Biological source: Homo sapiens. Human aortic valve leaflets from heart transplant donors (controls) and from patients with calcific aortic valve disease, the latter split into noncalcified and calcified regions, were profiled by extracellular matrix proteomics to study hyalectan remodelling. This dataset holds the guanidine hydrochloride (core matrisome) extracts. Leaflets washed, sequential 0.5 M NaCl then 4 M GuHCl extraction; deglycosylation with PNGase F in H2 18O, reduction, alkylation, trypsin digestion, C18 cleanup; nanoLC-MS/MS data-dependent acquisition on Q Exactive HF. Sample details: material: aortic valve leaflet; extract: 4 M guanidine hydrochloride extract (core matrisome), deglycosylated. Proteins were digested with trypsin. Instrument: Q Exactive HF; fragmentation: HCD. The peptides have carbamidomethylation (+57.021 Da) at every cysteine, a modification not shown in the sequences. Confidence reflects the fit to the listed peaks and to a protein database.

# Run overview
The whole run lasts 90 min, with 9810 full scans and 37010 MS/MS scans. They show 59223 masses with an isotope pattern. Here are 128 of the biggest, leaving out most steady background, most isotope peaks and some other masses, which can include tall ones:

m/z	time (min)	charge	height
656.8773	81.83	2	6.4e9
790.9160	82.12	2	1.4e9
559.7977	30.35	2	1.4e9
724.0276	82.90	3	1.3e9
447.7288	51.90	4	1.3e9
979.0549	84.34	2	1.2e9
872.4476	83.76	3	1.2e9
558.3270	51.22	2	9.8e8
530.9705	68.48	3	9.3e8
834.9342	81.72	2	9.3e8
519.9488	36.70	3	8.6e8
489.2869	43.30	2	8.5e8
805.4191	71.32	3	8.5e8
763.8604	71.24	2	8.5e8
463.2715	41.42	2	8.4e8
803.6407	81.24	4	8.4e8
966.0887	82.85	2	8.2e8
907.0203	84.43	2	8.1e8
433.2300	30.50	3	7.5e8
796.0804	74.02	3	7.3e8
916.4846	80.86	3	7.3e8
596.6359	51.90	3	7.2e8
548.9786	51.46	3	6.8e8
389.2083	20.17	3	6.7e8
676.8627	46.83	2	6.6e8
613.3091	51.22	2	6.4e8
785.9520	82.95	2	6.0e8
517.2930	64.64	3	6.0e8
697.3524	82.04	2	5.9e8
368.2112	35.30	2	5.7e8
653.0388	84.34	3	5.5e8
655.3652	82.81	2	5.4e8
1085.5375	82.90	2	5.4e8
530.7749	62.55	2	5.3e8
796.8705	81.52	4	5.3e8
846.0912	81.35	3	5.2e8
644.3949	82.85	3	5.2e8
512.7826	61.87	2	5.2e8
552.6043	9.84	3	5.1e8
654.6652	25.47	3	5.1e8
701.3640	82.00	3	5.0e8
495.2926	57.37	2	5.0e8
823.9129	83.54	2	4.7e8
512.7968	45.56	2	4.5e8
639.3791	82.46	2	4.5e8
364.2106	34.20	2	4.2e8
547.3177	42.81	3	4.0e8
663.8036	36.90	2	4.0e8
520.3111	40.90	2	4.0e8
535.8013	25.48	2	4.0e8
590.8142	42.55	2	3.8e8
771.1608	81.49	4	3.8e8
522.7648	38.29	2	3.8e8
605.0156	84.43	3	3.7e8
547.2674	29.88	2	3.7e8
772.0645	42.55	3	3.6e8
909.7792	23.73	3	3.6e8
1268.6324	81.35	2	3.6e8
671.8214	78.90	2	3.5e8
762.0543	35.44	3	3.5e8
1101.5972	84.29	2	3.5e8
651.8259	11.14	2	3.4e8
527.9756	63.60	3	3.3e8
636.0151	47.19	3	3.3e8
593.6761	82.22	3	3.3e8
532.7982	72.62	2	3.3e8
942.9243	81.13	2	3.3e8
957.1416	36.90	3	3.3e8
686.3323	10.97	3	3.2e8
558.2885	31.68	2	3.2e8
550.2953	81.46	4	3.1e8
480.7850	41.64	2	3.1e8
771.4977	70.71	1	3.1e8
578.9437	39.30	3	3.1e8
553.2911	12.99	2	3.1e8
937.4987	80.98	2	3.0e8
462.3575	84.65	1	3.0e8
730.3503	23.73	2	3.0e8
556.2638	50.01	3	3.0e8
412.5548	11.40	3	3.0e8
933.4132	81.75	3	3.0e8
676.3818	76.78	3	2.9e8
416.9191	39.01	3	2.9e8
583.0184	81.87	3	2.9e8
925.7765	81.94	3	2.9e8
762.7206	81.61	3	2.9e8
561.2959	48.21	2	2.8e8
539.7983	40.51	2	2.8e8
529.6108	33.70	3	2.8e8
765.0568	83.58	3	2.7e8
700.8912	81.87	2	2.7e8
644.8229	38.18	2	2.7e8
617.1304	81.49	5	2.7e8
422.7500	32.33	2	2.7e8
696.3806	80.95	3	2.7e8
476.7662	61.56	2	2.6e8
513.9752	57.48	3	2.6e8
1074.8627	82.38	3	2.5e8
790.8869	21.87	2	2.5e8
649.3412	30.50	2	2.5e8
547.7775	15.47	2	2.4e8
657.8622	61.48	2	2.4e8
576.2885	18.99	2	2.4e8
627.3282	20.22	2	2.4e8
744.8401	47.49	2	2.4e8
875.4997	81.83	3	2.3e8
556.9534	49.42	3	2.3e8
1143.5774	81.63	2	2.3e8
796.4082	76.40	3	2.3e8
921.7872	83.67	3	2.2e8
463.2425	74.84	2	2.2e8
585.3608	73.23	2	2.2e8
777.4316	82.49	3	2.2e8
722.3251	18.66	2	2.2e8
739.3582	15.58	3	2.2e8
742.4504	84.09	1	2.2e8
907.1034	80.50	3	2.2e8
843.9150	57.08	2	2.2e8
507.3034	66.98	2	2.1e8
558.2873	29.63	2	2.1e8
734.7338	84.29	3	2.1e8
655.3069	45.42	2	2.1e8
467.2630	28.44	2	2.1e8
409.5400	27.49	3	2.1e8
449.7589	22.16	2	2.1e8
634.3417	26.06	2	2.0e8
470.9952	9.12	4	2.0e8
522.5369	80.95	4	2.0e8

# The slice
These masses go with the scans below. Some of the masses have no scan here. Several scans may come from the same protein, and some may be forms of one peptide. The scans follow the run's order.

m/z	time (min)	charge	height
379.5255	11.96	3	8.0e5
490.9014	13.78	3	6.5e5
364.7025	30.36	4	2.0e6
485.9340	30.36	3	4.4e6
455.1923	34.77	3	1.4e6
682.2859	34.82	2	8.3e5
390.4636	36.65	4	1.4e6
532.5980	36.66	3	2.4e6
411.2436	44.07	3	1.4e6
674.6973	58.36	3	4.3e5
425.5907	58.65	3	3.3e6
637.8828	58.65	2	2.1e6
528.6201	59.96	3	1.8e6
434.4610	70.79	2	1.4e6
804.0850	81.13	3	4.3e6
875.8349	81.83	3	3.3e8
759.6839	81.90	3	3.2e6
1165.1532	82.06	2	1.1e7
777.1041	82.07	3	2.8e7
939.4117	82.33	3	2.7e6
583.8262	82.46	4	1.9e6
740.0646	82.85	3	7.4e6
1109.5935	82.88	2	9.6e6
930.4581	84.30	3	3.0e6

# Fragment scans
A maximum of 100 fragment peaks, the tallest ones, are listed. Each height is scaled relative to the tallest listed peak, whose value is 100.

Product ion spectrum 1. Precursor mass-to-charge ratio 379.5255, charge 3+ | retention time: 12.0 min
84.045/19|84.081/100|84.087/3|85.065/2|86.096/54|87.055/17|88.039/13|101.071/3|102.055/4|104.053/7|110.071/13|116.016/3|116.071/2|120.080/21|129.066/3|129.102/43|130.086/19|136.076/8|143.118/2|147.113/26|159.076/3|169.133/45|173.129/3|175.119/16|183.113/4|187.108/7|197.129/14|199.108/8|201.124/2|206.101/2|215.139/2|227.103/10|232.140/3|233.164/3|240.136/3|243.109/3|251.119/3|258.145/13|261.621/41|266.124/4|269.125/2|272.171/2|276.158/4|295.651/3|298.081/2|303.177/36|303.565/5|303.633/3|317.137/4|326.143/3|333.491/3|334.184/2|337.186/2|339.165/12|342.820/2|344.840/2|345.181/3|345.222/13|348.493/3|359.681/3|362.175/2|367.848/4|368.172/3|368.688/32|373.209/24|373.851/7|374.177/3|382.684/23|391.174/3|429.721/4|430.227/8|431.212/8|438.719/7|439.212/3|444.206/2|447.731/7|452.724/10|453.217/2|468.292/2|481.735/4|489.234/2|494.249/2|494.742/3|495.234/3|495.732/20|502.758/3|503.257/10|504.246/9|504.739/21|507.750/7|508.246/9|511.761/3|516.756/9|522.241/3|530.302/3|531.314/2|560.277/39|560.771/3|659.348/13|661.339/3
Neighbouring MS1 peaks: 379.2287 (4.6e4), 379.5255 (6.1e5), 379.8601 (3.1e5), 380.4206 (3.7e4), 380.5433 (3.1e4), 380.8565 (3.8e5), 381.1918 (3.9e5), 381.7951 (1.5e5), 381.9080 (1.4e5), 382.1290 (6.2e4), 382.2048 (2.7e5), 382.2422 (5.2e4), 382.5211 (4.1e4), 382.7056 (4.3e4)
Peptide call: no reliable match

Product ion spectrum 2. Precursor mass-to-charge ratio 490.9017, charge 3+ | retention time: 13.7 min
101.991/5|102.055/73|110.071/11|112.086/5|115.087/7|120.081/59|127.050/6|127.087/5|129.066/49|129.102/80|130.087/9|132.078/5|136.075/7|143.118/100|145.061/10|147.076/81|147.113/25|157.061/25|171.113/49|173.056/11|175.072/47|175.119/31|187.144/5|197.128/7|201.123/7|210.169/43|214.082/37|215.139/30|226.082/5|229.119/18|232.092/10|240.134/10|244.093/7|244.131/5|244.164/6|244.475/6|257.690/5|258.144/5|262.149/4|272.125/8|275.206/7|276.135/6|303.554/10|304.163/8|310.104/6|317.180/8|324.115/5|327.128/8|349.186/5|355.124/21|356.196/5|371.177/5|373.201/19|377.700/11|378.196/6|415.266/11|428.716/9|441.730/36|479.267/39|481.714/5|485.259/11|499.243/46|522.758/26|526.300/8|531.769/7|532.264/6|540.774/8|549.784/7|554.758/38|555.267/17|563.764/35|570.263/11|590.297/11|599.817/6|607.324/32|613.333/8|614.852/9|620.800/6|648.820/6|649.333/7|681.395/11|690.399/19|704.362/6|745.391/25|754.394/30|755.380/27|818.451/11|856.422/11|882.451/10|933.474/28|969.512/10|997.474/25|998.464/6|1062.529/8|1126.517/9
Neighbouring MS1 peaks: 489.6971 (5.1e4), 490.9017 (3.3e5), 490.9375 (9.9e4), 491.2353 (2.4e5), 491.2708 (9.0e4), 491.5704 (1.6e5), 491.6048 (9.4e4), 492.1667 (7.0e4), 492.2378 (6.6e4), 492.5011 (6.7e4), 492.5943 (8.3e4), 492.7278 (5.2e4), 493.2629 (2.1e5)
Peptide call: SSGIEN(+0.98)GAFQGM(+15.99)KK
How sure: high
Source protein: Decorin (DCN, P07585)
Interpreted peaks:
  147.113 y1 +K
  275.206 y2 +K
  479.267 y4 +GM(+15.99)
  240.134 y4²⁺
  607.324 y5 +Q
  304.163 y5²⁺
  754.394 y6 +F
  377.700 y6²⁺
  882.451 y8 +GA
  441.730 y8²⁺
  997.474 y9 +N(+0.98)
  499.243 y9²⁺
  1126.517 y10 +E
  563.764 y10²⁺
  648.820 y12²⁺ +GI
  175.072 b2 +SS
  232.092 b3 +G
  129.102 y1-H2O
  130.087 y1-NH3
  415.266 y4-CH4SO
  590.297 y5-NH3
  690.399 y6-CH4SO
  818.451 y8-CH4SO
  933.474 y9-CH4SO
  1062.529 y10-CH4SO
  531.769 y10-CH4SO²⁺
  554.758 y10-H2O²⁺
  157.061 b2-H2O
  214.082 b3-H2O
  147.076 a2
  244.093 int(N(+0.98)GA)
  258.144 int(SGI)
  276.135 int(GAF)
  102.055 imm E
  120.081 imm F

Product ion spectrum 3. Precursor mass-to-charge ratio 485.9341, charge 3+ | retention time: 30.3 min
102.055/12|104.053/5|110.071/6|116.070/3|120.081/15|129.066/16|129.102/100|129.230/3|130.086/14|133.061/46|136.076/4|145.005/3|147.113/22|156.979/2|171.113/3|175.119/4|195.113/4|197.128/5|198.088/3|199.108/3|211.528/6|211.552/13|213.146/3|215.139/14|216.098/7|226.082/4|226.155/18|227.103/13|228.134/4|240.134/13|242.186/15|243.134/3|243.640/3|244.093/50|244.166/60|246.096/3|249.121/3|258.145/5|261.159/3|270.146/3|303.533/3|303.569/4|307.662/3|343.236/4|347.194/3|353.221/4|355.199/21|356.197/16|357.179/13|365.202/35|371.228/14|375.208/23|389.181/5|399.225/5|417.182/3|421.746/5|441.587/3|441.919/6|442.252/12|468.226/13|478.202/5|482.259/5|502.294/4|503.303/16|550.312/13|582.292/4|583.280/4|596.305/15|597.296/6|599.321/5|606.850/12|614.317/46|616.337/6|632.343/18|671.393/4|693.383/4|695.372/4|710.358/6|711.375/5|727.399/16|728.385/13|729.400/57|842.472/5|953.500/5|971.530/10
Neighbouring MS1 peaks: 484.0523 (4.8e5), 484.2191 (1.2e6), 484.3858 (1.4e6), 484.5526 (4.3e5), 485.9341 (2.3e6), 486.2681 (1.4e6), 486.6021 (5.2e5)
Peptide call: N(+0.98)QLKELPEKMPK
How sure: fairly high
Close rivals: NQ(+0.98)LKELPEKMPK [very low]
The doubt is over which residue is modified.
Source protein: Decorin (DCN, P07585)
Interpreted peaks, taking the likeliest candidate:
  147.113 y1 +K
  244.166 y2 +P
  375.208 y3 +M
  503.303 y4 +K
  632.343 y5 +E
  729.400 y6 +P
  365.202 y6²⁺
  842.472 y7 +L
  421.746 y7²⁺
  971.530 y8 +E
  550.312 y9²⁺ +K
  606.850 y10²⁺ +L
  244.093 b2 +N(+0.98)Q
  357.179 b3 +L
  614.317 b5 +KE
  307.662 b5²⁺
  727.399 b6 +L
  953.500 b8 +PE
  129.102 y1-H2O
  130.086 y1-NH3
  226.155 y2-H2O
  243.640 y4-NH3²⁺
  356.197 y6-H2O²⁺
  226.082 b2-H2O
  596.305 b5-H2O
  597.296 b5-NH3
  355.199 b6-H2O²⁺
  216.098 a2
  199.108 int(PE-CO)
  215.139 int(EL-CO)
  227.103 int(PE)
  240.134 int(KE-H2O)
  242.186 int(LK)
  243.134 int(EL)
  258.145 int(KE)
  353.221 int(LKE-H2O)
  371.228 int(LKE)
  102.055 imm E
  104.053 imm M

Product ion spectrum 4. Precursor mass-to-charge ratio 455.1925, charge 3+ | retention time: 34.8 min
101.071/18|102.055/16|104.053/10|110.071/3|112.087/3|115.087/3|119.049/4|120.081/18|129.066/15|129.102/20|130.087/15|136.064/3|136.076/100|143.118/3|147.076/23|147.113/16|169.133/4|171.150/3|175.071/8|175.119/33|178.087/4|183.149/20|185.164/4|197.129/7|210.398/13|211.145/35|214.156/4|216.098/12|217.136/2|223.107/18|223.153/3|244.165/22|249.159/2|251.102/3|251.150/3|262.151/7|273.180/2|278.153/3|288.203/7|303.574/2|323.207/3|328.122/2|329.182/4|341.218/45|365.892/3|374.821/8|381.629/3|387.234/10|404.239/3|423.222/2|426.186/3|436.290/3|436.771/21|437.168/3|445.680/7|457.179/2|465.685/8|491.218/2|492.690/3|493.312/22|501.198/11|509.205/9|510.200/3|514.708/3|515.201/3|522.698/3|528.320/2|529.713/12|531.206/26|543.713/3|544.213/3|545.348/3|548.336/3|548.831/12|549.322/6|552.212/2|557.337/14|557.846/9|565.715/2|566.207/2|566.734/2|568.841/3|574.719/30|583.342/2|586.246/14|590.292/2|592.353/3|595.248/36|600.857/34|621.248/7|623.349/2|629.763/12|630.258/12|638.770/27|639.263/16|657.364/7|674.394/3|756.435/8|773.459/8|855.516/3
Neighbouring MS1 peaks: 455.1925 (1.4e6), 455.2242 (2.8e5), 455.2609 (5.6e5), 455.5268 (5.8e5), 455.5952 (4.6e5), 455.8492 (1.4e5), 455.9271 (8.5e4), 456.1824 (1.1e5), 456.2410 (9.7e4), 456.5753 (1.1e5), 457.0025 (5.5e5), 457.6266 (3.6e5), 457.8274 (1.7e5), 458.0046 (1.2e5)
Against scan 2, this peptide measures about 107.13 Da lighter. The peaks in common include scan 2's b2 and y1. Moved by the same mass, divided by the ion's charge: that scan's y10²⁺ to 510.200 (y9²⁺ here), y12²⁺ to 595.248 (y11²⁺ here).
Peptide call: SSGIENGAFQGMK + a calcium ion in place of two protons (+37.947 Da) (site open)
How sure: fairly high
Source protein: Decorin (DCN, P07585)
Interpreted peaks:
  147.113 y1 +K
  278.153 y2 +M
  510.200 y9²⁺
  595.248 y11²⁺ +GI
  638.770 y12²⁺ +S
  175.071 b2 +SS
  129.102 y1-H2O
  130.087 y1-NH3
  501.198 y9-H2O²⁺
  586.246 y11-H2O²⁺
  629.763 y12-H2O²⁺
  630.258 y12-NH3²⁺
  147.076 a2
  101.071 imm Q
  104.053 imm M
  120.081 imm F

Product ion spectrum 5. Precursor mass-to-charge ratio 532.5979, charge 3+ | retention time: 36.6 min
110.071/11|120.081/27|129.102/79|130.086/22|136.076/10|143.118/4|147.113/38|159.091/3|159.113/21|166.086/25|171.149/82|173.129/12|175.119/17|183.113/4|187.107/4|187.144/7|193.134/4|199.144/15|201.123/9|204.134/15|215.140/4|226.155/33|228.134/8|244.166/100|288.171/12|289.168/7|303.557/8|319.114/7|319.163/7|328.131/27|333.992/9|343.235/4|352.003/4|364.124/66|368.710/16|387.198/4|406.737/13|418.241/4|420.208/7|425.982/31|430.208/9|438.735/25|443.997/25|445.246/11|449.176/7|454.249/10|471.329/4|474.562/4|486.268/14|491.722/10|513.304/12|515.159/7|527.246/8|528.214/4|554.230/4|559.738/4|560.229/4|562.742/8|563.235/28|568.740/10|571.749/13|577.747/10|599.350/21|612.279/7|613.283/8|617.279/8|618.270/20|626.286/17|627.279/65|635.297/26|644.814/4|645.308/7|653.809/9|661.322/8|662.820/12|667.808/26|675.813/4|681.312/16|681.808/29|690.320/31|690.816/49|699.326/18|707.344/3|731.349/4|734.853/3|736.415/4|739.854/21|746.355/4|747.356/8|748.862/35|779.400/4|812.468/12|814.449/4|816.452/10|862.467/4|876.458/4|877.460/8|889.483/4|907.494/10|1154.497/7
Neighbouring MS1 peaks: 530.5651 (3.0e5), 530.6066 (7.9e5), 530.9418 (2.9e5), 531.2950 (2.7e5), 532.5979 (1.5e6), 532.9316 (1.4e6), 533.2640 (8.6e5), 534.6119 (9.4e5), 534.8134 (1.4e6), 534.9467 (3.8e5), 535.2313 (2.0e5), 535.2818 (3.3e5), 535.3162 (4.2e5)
Peptide call: none found

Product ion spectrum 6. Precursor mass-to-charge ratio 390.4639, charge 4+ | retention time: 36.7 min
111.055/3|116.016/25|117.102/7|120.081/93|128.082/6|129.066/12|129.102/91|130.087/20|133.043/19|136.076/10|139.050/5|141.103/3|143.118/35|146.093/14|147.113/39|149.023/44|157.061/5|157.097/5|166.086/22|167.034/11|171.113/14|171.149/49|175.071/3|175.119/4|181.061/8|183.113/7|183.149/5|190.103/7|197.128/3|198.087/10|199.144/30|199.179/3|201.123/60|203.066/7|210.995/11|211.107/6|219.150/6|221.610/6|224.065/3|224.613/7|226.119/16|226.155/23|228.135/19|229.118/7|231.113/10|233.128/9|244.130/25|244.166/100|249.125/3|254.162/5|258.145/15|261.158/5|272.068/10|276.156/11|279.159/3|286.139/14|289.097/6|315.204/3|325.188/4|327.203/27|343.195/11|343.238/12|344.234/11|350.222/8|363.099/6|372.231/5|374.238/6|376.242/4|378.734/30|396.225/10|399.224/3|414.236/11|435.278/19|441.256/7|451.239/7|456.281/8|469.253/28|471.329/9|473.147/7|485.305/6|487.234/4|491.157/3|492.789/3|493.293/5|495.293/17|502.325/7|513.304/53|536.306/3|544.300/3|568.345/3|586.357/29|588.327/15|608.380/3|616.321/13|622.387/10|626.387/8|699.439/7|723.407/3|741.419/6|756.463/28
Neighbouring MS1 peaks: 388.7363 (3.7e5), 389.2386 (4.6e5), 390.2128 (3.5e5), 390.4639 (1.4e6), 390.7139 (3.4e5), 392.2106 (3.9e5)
Peptide call: VVQCSDLGLDKVPK isolated at M+1
How sure: high
Source protein: Decorin (DCN, P07585)
Interpreted peaks:
  147.113 y1 +K
  244.166 y2 +P
  343.238 y3 +V
  471.329 y4 +K
  586.357 y5 +D
  699.439 y6 +L
  350.222 y6²⁺
  756.463 y7 +G
  378.734 y7²⁺
  435.278 y8²⁺ +L
  492.789 y9²⁺ +D
  536.306 y10²⁺ +S
  616.321 y11²⁺ +C
  199.144 b2 +VV
  327.203 b3 +Q
  487.234 b4 +C
  129.102 y1-H2O
  130.087 y1-NH3
  226.155 y2-H2O
  568.345 y5-H2O
  171.149 a2
  286.139 int(DLG)
  363.099 int(CSD)
  399.224 int(DLGL)
  414.236 int(GLDK)
  456.281 int(LDKV)
  491.157 int(QCSD)
  133.043 imm C(cam)
  493.293 y9²⁺ 13C

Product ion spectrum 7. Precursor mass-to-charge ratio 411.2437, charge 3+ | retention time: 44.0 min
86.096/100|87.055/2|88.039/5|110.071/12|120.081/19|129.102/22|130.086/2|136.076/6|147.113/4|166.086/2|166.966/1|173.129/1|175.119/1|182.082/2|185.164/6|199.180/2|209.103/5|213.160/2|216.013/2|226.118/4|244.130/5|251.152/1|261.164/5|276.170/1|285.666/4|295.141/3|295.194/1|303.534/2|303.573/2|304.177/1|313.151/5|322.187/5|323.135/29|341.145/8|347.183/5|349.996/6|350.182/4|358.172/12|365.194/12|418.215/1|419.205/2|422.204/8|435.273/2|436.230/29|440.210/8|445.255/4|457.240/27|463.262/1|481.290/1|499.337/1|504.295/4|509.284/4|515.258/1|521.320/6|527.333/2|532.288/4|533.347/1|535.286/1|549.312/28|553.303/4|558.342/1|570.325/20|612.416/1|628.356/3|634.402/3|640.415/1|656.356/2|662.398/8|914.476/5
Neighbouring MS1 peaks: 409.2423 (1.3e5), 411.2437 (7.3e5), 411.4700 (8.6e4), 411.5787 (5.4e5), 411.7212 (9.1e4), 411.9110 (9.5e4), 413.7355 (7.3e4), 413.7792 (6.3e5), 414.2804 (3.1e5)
Peptide call: NLHALILVNN(-17.03)K
How sure: medium
Close rivals: NLHALILVN(-17.03)NK [very low]
The doubt is over which residue is modified.
Source protein: Decorin (DCN, P07585), if the peptide is right
Interpreted peaks, taking the likeliest candidate:
  147.113 y1 +K
  244.130 y2 +N(-17.03)
  358.172 y3 +N
  457.240 y4 +V
  570.325 y5 +L
  285.666 y5²⁺
  365.194 b3 +NLH
  436.230 b4 +A
  549.312 b5 +L
  662.398 b6 +I
  129.102 y1-H2O
  130.086 y1-NH3
  226.118 y2-H2O
  341.145 y3-NH3
  440.210 y4-NH3
  553.303 y5-NH3
  347.183 b3-H2O
  419.205 b4-NH3
  532.288 b5-NH3
  87.055 a1
  521.320 a5
  634.402 a6
  185.164 int(LV-CO)
  209.103 int(HA)
  213.160 int(LV)
  251.152 int(LH)
  322.187 int(LHA)
  435.273 int(LHAL)
  86.096 imm L/I
  110.071 imm H

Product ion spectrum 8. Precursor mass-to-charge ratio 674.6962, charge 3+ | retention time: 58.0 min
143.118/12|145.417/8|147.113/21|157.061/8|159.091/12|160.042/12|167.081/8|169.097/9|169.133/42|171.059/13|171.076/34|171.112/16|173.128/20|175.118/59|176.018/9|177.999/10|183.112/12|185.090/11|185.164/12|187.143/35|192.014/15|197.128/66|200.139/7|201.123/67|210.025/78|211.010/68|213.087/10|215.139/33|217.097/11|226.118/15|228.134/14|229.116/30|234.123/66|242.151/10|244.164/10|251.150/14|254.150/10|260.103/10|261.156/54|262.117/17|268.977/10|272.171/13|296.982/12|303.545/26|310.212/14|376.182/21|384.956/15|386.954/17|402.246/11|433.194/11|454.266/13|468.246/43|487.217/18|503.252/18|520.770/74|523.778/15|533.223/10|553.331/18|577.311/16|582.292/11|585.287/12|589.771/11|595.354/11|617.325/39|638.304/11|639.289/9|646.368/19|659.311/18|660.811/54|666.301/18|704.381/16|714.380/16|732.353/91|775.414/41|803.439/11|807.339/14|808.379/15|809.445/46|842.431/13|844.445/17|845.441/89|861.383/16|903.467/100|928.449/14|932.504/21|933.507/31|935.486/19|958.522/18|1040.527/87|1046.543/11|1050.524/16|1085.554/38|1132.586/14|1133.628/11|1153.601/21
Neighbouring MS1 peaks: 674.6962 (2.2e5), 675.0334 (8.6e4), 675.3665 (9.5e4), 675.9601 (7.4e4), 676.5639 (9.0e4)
Peptide call: VPKDLPPDTTLLDLQN(+0.98)NK
How sure: fairly high
Close rivals: VPKDLPPDTTLLDLQNN(+0.98)K [very low]
The doubt is over which residue is modified.
Source protein: Decorin (DCN, P07585)
Interpreted peaks, taking the likeliest candidate:
  147.113 y1 +K
  261.156 y2 +N
  376.182 y3 +N(+0.98)
  617.325 y5 +LQ
  732.353 y6 +D
  845.441 y7 +L
  958.522 y8 +L
  197.128 b2 +VP
  553.331 b5 +KDL
  487.217 y4-NH3
  1046.543 b10-H2O
  523.778 b10-H2O²⁺
  169.133 a2
  454.266 int(PKDL)

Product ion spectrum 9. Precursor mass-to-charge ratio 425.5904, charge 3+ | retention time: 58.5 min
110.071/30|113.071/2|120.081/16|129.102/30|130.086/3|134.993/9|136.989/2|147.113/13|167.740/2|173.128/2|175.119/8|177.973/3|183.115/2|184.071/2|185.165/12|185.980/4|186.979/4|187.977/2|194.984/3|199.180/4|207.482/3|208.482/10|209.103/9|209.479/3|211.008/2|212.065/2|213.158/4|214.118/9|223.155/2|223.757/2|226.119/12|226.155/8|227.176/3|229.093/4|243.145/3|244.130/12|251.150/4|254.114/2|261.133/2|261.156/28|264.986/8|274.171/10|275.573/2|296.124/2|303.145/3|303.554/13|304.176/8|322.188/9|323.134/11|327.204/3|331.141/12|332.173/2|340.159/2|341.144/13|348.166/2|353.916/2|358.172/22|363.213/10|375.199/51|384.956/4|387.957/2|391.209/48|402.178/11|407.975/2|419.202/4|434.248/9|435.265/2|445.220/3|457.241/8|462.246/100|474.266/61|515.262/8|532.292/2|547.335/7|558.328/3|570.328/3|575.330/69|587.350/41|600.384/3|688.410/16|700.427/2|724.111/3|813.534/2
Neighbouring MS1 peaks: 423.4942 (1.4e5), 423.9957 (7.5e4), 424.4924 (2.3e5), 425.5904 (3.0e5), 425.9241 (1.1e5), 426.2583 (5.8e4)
Peptide call: (+26.02)-NLHALILVNNK
How sure: fairly high
Source protein: Decorin (DCN, P07585)
Interpreted peaks:
  147.113 y1 +K
  261.156 y2 +N
  375.199 y3 +N
  474.266 y4 +V
  587.350 y5 +L
  391.209 b3 +(+26.02)-NLH
  462.246 b4 +A
  575.330 b5 +L
  688.410 b6 +I
  129.102 y1-H2O
  130.086 y1-NH3
  243.145 y2-H2O
  244.130 y2-NH3
  358.172 y3-NH3
  457.241 y4-NH3
  570.328 y5-NH3
  445.220 b4-NH3
  113.071 a1
  226.155 a2
  363.213 a3
  434.248 a4
  547.335 a5
  185.165 int(LV-CO)
  199.180 int(LI-CO)
  209.103 int(HA)
  213.158 int(LV)
  214.118 int(VN)
  223.155 int(LH-CO)
  227.176 int(LI)
  229.093 int(NN)
  251.150 int(LH)
  322.188 int(LHA)
  327.204 int(LVN)
  110.071 imm H

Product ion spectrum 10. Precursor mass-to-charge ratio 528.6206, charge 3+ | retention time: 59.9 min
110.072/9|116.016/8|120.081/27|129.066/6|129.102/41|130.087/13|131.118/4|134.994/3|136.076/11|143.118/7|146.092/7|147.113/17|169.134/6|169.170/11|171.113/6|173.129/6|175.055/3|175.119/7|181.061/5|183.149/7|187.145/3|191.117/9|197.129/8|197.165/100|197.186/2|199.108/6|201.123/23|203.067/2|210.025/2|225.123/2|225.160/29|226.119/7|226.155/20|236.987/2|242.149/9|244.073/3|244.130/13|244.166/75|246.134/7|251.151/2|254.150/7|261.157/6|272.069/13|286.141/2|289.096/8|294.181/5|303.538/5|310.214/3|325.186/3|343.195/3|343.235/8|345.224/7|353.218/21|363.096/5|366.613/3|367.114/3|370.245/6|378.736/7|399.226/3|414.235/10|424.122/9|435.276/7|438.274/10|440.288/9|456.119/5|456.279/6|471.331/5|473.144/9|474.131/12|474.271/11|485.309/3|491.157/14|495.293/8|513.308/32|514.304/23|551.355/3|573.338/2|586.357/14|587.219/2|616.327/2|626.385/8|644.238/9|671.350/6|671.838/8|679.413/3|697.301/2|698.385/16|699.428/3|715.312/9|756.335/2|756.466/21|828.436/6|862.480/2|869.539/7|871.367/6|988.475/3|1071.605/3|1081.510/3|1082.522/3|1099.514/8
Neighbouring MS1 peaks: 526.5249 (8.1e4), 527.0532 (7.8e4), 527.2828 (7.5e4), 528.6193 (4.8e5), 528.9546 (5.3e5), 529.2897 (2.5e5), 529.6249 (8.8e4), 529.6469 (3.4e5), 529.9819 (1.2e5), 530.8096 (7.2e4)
Peptide call: (+26.02)-VVQCSDLGLDKVPK
How sure: fairly high
Source protein: Decorin (DCN, P07585)
Interpreted peaks:
  147.113 y1 +K
  244.166 y2 +P
  343.235 y3 +V
  471.331 y4 +K
  586.357 y5 +D
  699.428 y6 +L
  756.466 y7 +G
  378.736 y7²⁺
  869.539 y8 +L
  435.276 y8²⁺
  1071.605 y10 +SD
  616.327 y11²⁺ +C
  225.160 b2 +(+26.02)-VV
  353.218 b3 +Q
  715.312 b6 +CSD
  129.102 y1-H2O
  130.087 y1-NH3
  226.155 y2-H2O
  671.350 y12-H2O²⁺
  671.838 y12-NH3²⁺
  697.301 b6-H2O
  197.165 a2
  286.141 int(DLG)
  343.195 int(DKV)
  363.096 int(CSD)
  399.226 int(DLGL)
  414.235 int(GLDK)
  456.279 int(LDKV)
  491.157 int(QCSD)

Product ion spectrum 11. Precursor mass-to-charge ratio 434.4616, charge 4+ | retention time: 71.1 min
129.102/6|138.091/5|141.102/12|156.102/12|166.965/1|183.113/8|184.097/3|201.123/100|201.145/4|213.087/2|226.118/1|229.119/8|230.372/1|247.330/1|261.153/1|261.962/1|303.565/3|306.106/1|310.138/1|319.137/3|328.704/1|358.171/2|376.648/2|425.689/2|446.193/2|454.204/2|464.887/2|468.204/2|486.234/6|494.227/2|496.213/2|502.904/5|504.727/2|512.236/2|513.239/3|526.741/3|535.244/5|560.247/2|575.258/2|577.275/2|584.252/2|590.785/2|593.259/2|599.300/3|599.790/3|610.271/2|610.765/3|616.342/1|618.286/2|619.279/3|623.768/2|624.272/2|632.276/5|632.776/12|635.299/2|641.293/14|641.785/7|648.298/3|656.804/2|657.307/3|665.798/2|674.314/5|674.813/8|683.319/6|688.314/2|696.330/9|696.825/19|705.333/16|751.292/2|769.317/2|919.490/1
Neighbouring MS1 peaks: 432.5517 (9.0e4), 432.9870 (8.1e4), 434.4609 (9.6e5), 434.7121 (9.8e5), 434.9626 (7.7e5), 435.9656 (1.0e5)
Peptide call: DLPPDTTLLDLQNNK, carrying a calcium ion in place of two protons (+37.947 Da) at an undetermined site
How sure: fairly high
Source protein: Decorin (DCN, P07585)
Interpreted peaks:
  261.153 y2 +NK
  616.342 y5 +LQN
  769.317 y6 +D(+37.95)
  599.300 y10²⁺
  656.804 y11²⁺ +D
  705.333 y12²⁺ +P
  229.119 b2 +DL
  129.102 y1-H2O
  358.171 y3-NH3
  486.234 y4-NH3
  376.648 y6-NH3²⁺
  590.785 y10-NH3²⁺
  648.298 y11-NH3²⁺
  696.330 y12-H2O²⁺
  696.825 y12-NH3²⁺
  201.123 a2
  213.087 int(PD)
  310.138 int(PPD)
  512.236 int(PPDTT)
  657.307 y11²⁺ 13C

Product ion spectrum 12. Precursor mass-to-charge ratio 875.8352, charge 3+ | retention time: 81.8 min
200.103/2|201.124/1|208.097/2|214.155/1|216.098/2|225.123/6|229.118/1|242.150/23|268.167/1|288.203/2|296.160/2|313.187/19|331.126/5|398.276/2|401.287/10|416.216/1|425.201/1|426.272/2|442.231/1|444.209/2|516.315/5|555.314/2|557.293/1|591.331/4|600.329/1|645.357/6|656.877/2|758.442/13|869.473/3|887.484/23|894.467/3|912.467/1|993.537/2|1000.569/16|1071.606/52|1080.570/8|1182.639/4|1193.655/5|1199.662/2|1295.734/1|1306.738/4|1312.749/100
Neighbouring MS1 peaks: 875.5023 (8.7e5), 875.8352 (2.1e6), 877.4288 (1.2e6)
Peptide call: none found

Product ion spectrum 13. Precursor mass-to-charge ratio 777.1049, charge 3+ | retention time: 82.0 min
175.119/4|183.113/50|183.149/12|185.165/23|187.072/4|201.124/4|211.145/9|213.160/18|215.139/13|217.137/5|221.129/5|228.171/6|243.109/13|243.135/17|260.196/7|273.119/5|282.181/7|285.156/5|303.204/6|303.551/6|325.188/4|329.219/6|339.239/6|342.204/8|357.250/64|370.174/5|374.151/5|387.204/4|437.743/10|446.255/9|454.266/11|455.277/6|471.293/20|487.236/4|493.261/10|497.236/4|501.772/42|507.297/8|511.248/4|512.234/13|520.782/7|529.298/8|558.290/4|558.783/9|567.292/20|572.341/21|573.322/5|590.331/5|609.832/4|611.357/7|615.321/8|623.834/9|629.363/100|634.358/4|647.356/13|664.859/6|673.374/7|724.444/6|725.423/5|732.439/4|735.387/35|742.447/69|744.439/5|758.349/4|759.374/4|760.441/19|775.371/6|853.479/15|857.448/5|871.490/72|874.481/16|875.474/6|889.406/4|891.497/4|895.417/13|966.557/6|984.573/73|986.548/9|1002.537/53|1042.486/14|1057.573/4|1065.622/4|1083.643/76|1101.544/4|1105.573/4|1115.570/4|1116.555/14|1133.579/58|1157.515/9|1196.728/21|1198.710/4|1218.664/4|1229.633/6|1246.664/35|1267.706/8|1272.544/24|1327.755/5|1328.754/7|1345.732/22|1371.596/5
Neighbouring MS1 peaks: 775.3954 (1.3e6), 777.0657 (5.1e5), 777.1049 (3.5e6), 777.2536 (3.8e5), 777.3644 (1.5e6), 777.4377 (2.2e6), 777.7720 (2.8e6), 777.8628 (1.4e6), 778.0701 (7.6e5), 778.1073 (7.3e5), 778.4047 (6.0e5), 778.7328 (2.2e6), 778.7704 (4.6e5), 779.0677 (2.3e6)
Peptide call: KVTFNGLNQMIVIELGTNPLK
How sure: high
Source protein: Decorin (DCN, P07585)
Interpreted peaks:
  260.196 y2 +LK
  357.250 y3 +P
  471.293 y4 +N
  572.341 y5 +T
  629.363 y6 +G
  742.447 y7 +L
  871.490 y8 +E
  984.573 y9 +I
  1083.643 y10 +V
  1196.728 y11 +I
  228.171 b2 +KV
  329.219 b3 +T
  590.331 b5 +FN
  647.356 b6 +G
  760.441 b7 +L
  874.481 b8 +N
  437.743 b8²⁺
  1002.537 b9 +Q
  501.772 b9²⁺
  1133.579 b10 +M
  567.292 b10²⁺
  1246.664 b11 +I
  623.834 b11²⁺
  1345.732 b12 +V
  673.374 b12²⁺
  339.239 y3-H2O
  454.266 y4-NH3
  611.357 y6-H2O
  725.423 y7-NH3
  853.479 y8-H2O
  966.557 y9-H2O
  211.145 b2-NH3
  857.448 b8-NH3
  493.261 b9-NH3²⁺
  1115.570 b10-H2O
  1116.555 b10-NH3
  558.290 b10-H2O²⁺
  558.783 b10-NH3²⁺
  1229.633 b11-NH3
  615.321 b11-NH3²⁺
  664.859 b12-NH3²⁺
  732.439 a7
  1218.664 a11
  183.113 int(VT-H2O)
  185.165 int(IV-CO)
  201.124 int(VT)
  213.160 int(IV)
  215.139 int(IE-CO)
  243.109 int(NQ)
  243.135 int(IE)
  273.119 int(GTN)
  285.156 int(NGL)
  325.188 int(NPL)
  342.204 int(VIE)
  370.174 int(GTNP)
  374.151 int(NQM)
  487.236 int(LNQM)

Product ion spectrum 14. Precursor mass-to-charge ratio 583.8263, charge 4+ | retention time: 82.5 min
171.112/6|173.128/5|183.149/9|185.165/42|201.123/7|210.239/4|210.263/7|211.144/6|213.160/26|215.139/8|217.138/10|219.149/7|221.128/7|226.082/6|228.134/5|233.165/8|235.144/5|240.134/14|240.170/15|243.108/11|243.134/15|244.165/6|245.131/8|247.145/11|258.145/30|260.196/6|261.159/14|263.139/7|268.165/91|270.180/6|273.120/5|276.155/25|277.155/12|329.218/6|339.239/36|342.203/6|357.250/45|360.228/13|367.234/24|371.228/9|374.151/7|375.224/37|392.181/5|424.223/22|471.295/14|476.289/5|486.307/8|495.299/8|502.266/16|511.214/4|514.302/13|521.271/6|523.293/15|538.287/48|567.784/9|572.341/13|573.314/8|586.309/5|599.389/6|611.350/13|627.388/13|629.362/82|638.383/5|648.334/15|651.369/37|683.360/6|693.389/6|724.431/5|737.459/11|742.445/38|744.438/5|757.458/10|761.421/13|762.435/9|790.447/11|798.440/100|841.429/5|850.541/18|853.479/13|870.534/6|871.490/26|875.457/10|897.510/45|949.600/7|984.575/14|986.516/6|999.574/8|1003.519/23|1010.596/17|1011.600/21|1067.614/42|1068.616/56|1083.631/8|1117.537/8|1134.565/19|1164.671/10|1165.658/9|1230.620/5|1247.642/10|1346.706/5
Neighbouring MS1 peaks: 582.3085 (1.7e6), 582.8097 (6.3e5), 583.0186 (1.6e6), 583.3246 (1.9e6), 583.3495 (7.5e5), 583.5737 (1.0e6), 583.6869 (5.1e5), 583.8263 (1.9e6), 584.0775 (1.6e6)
Peptide call: KVTFN(+0.98)GLNQMIVIELGTNPLK isolated at M+2
How sure: fairly high
Source protein: Decorin (DCN, P07585)
Interpreted peaks:
  260.196 y2 +LK
  357.250 y3 +P
  471.295 y4 +N
  572.341 y5 +T
  629.362 y6 +G
  742.445 y7 +L
  871.490 y8 +E
  984.575 y9 +I
  1083.631 y10 +V
  329.218 b3 +KVT
  476.289 b4 +F
  648.334 b6 +N(+0.98)G
  761.421 b7 +L
  875.457 b8 +N
  1003.519 b9 +Q
  502.266 b9²⁺
  1134.565 b10 +M
  567.784 b10²⁺
  1247.642 b11 +I
  1346.706 b12 +V
  339.239 y3-H2O
  611.350 y6-H2O
  724.431 y7-H2O
  853.479 y8-H2O
  211.144 b2-NH3
  1117.537 b10-NH3
  1230.620 b11-NH3
  273.120 int(GTN)
  342.203 int(VIE)
  374.151 int(NQM)

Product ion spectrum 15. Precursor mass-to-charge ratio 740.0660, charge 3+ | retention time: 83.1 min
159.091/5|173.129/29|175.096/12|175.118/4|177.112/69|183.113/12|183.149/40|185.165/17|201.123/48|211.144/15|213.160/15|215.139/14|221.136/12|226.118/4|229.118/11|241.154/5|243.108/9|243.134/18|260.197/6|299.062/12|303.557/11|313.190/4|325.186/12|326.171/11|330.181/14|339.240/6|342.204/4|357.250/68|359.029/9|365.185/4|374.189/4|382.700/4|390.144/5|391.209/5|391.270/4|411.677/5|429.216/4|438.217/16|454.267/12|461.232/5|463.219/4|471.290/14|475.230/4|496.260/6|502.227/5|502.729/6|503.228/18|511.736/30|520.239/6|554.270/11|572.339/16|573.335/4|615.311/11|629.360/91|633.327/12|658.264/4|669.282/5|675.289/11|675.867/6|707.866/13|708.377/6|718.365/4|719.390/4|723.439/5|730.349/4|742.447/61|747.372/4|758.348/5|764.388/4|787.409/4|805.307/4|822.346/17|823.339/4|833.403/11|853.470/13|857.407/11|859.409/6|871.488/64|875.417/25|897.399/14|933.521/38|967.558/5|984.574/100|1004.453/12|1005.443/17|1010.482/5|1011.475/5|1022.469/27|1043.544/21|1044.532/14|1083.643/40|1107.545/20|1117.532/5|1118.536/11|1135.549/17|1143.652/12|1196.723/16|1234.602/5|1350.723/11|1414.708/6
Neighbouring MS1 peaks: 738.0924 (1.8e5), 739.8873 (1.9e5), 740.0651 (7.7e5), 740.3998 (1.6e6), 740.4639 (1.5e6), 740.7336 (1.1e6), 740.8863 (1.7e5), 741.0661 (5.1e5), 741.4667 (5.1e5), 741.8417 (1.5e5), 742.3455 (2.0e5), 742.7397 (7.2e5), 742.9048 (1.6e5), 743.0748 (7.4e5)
Compared with scan 13, this peptide measures about 111.12 Da lighter. Recurring here: scan 13's y4, y5, y6, y7, y8, y9, y10 and y11. Moved by the same mass: scan 13's b10 to 1022.469 (b9 here), b11 to 1135.549 (b10 here), b12 to 1234.602 (b11 here).
Peptide call: VTFN(+0.98)GLNQM(+15.99)IVIELGTNPLK
How sure: high
Source protein: Decorin (DCN, P07585)
Interpreted peaks:
  260.197 y2 +LK
  357.250 y3 +P
  471.290 y4 +N
  572.339 y5 +T
  629.360 y6 +G
  742.447 y7 +L
  871.488 y8 +E
  984.574 y9 +I
  1083.643 y10 +V
  1196.723 y11 +I
  201.123 b2 +VT
  463.219 b4 +FN(+0.98)
  520.239 b5 +G
  633.327 b6 +L
  747.372 b7 +N
  875.417 b8 +Q
  1022.469 b9 +M(+15.99)
  1135.549 b10 +I
  1234.602 b11 +V
  339.240 y3-H2O
  454.267 y4-NH3
  853.470 y8-H2O
  967.558 y9-NH3
  183.113 b2-H2O
  330.181 b3-H2O
  502.227 b5-H2O
  615.311 b6-H2O
  730.349 b7-NH3
  857.407 b8-H2O
  1004.453 b9-H2O
  1005.443 b9-NH3
  1117.532 b10-H2O
  173.129 a2
  1107.545 a10
  183.149 int(PL-CO)
  185.165 int(IV-CO)
  211.144 int(PL)
  213.160 int(IV)
  215.139 int(IE-CO)
  243.108 int(NQ)
  243.134 int(IE)
  325.186 int(NPL)
  342.204 int(VIE)
  390.144 int(NQM(+15.99))
  503.228 int(LNQM(+15.99))

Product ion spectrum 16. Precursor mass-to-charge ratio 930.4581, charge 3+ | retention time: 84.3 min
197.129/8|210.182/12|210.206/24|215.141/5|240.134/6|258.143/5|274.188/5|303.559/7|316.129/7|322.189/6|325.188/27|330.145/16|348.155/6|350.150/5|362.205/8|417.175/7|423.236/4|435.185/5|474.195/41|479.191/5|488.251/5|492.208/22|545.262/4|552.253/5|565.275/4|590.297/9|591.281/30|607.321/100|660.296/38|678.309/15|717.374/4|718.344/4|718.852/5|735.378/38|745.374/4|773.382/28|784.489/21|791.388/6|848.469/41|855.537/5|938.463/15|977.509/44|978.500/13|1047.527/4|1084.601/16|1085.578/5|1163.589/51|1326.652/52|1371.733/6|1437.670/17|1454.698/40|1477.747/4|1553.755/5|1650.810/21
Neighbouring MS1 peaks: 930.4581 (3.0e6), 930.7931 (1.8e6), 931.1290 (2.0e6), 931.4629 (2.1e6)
Peptide call: (+26.02)-ASYSGVSLFSNPVQYWEIQPSTFR
How sure: fairly high
Source protein: Decorin (DCN, P07585)
Interpreted peaks:
  322.189 y2 +FR
  423.236 y3 +T
  607.321 y5 +PS
  735.378 y6 +Q
  848.469 y7 +I
  977.509 y8 +E
  1163.589 y9 +W
  1326.652 y10 +Y
  1454.698 y11 +Q
  1553.755 y12 +V
  1650.810 y13 +P
  348.155 b3 +(+26.02)-ASY
  435.185 b4 +S
  492.208 b5 +G
  591.281 b6 +V
  678.309 b7 +S
  791.388 b8 +L
  938.463 b9 +F
  590.297 y5-NH3
  717.374 y6-H2O
  718.344 y6-NH3
  1437.670 y11-NH3
  718.852 y11-H2O²⁺
  1047.527 y17-H2O²⁺
  330.145 b3-H2O
  417.175 b4-H2O
  474.195 b5-H2O
  660.296 b7-H2O
  773.382 b8-H2O
  197.129 int(PV)
  316.129 int(WE)
  325.188 int(PVQ)
  350.150 int(YW)
  479.191 int(YWE)
  488.251 int(PVQY)

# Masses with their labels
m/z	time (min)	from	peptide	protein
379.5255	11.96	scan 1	unknown	-
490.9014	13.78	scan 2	SSGIEN(+0.98)GAFQGM(+15.99)KK	DCN
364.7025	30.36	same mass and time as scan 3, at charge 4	N(+0.98)QLKELPEKMPK (site uncertain)	DCN
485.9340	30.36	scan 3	N(+0.98)QLKELPEKMPK (site uncertain)	DCN
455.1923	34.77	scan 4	SSGIENGAFQGMK + a calcium ion in place of two protons (+37.947 Da) (site open)	DCN
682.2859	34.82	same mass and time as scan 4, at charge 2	SSGIENGAFQGMK + a calcium ion in place of two protons (+37.947 Da) (site open)	DCN
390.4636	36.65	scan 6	VVQCSDLGLDKVPK isolated at M+1	DCN
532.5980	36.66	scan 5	unknown	-
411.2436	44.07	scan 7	NLHALILVNN(-17.03)K (uncertain)	DCN, if the peptide is right
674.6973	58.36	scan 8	VPKDLPPDTTLLDLQN(+0.98)NK (site uncertain)	DCN
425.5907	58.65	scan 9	(+26.02)-NLHALILVNNK	DCN
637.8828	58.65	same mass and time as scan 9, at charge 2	(+26.02)-NLHALILVNNK	DCN
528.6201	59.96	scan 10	(+26.02)-VVQCSDLGLDKVPK	DCN
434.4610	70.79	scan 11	DLPPDTTLLDLQNNK with a calcium ion in place of two protons (+37.947 Da); the site is not settled	DCN
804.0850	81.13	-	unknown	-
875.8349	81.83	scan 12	unknown	-
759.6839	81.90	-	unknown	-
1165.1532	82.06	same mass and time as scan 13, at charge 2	KVTFNGLNQMIVIELGTNPLK	DCN
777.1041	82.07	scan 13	KVTFNGLNQMIVIELGTNPLK	DCN
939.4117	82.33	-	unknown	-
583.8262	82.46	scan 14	KVTFN(+0.98)GLNQMIVIELGTNPLK isolated at M+2	DCN
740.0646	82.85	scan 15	VTFN(+0.98)GLNQM(+15.99)IVIELGTNPLK	DCN
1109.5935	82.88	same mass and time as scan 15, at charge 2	VTFN(+0.98)GLNQM(+15.99)IVIELGTNPLK	DCN
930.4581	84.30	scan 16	(+26.02)-ASYSGVSLFSNPVQYWEIQPSTFR	DCN

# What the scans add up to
- Scans 2, 3, 4, 6, 8, 9, 10, 11, 13, 14, 15 and 16: 10 peptides of Decorin (DCN, P07585). These scans cover residues 64-92, 106-116, 139-150, 167-201 and 322-345 of its 359 residues. Scan 7 may belong here too.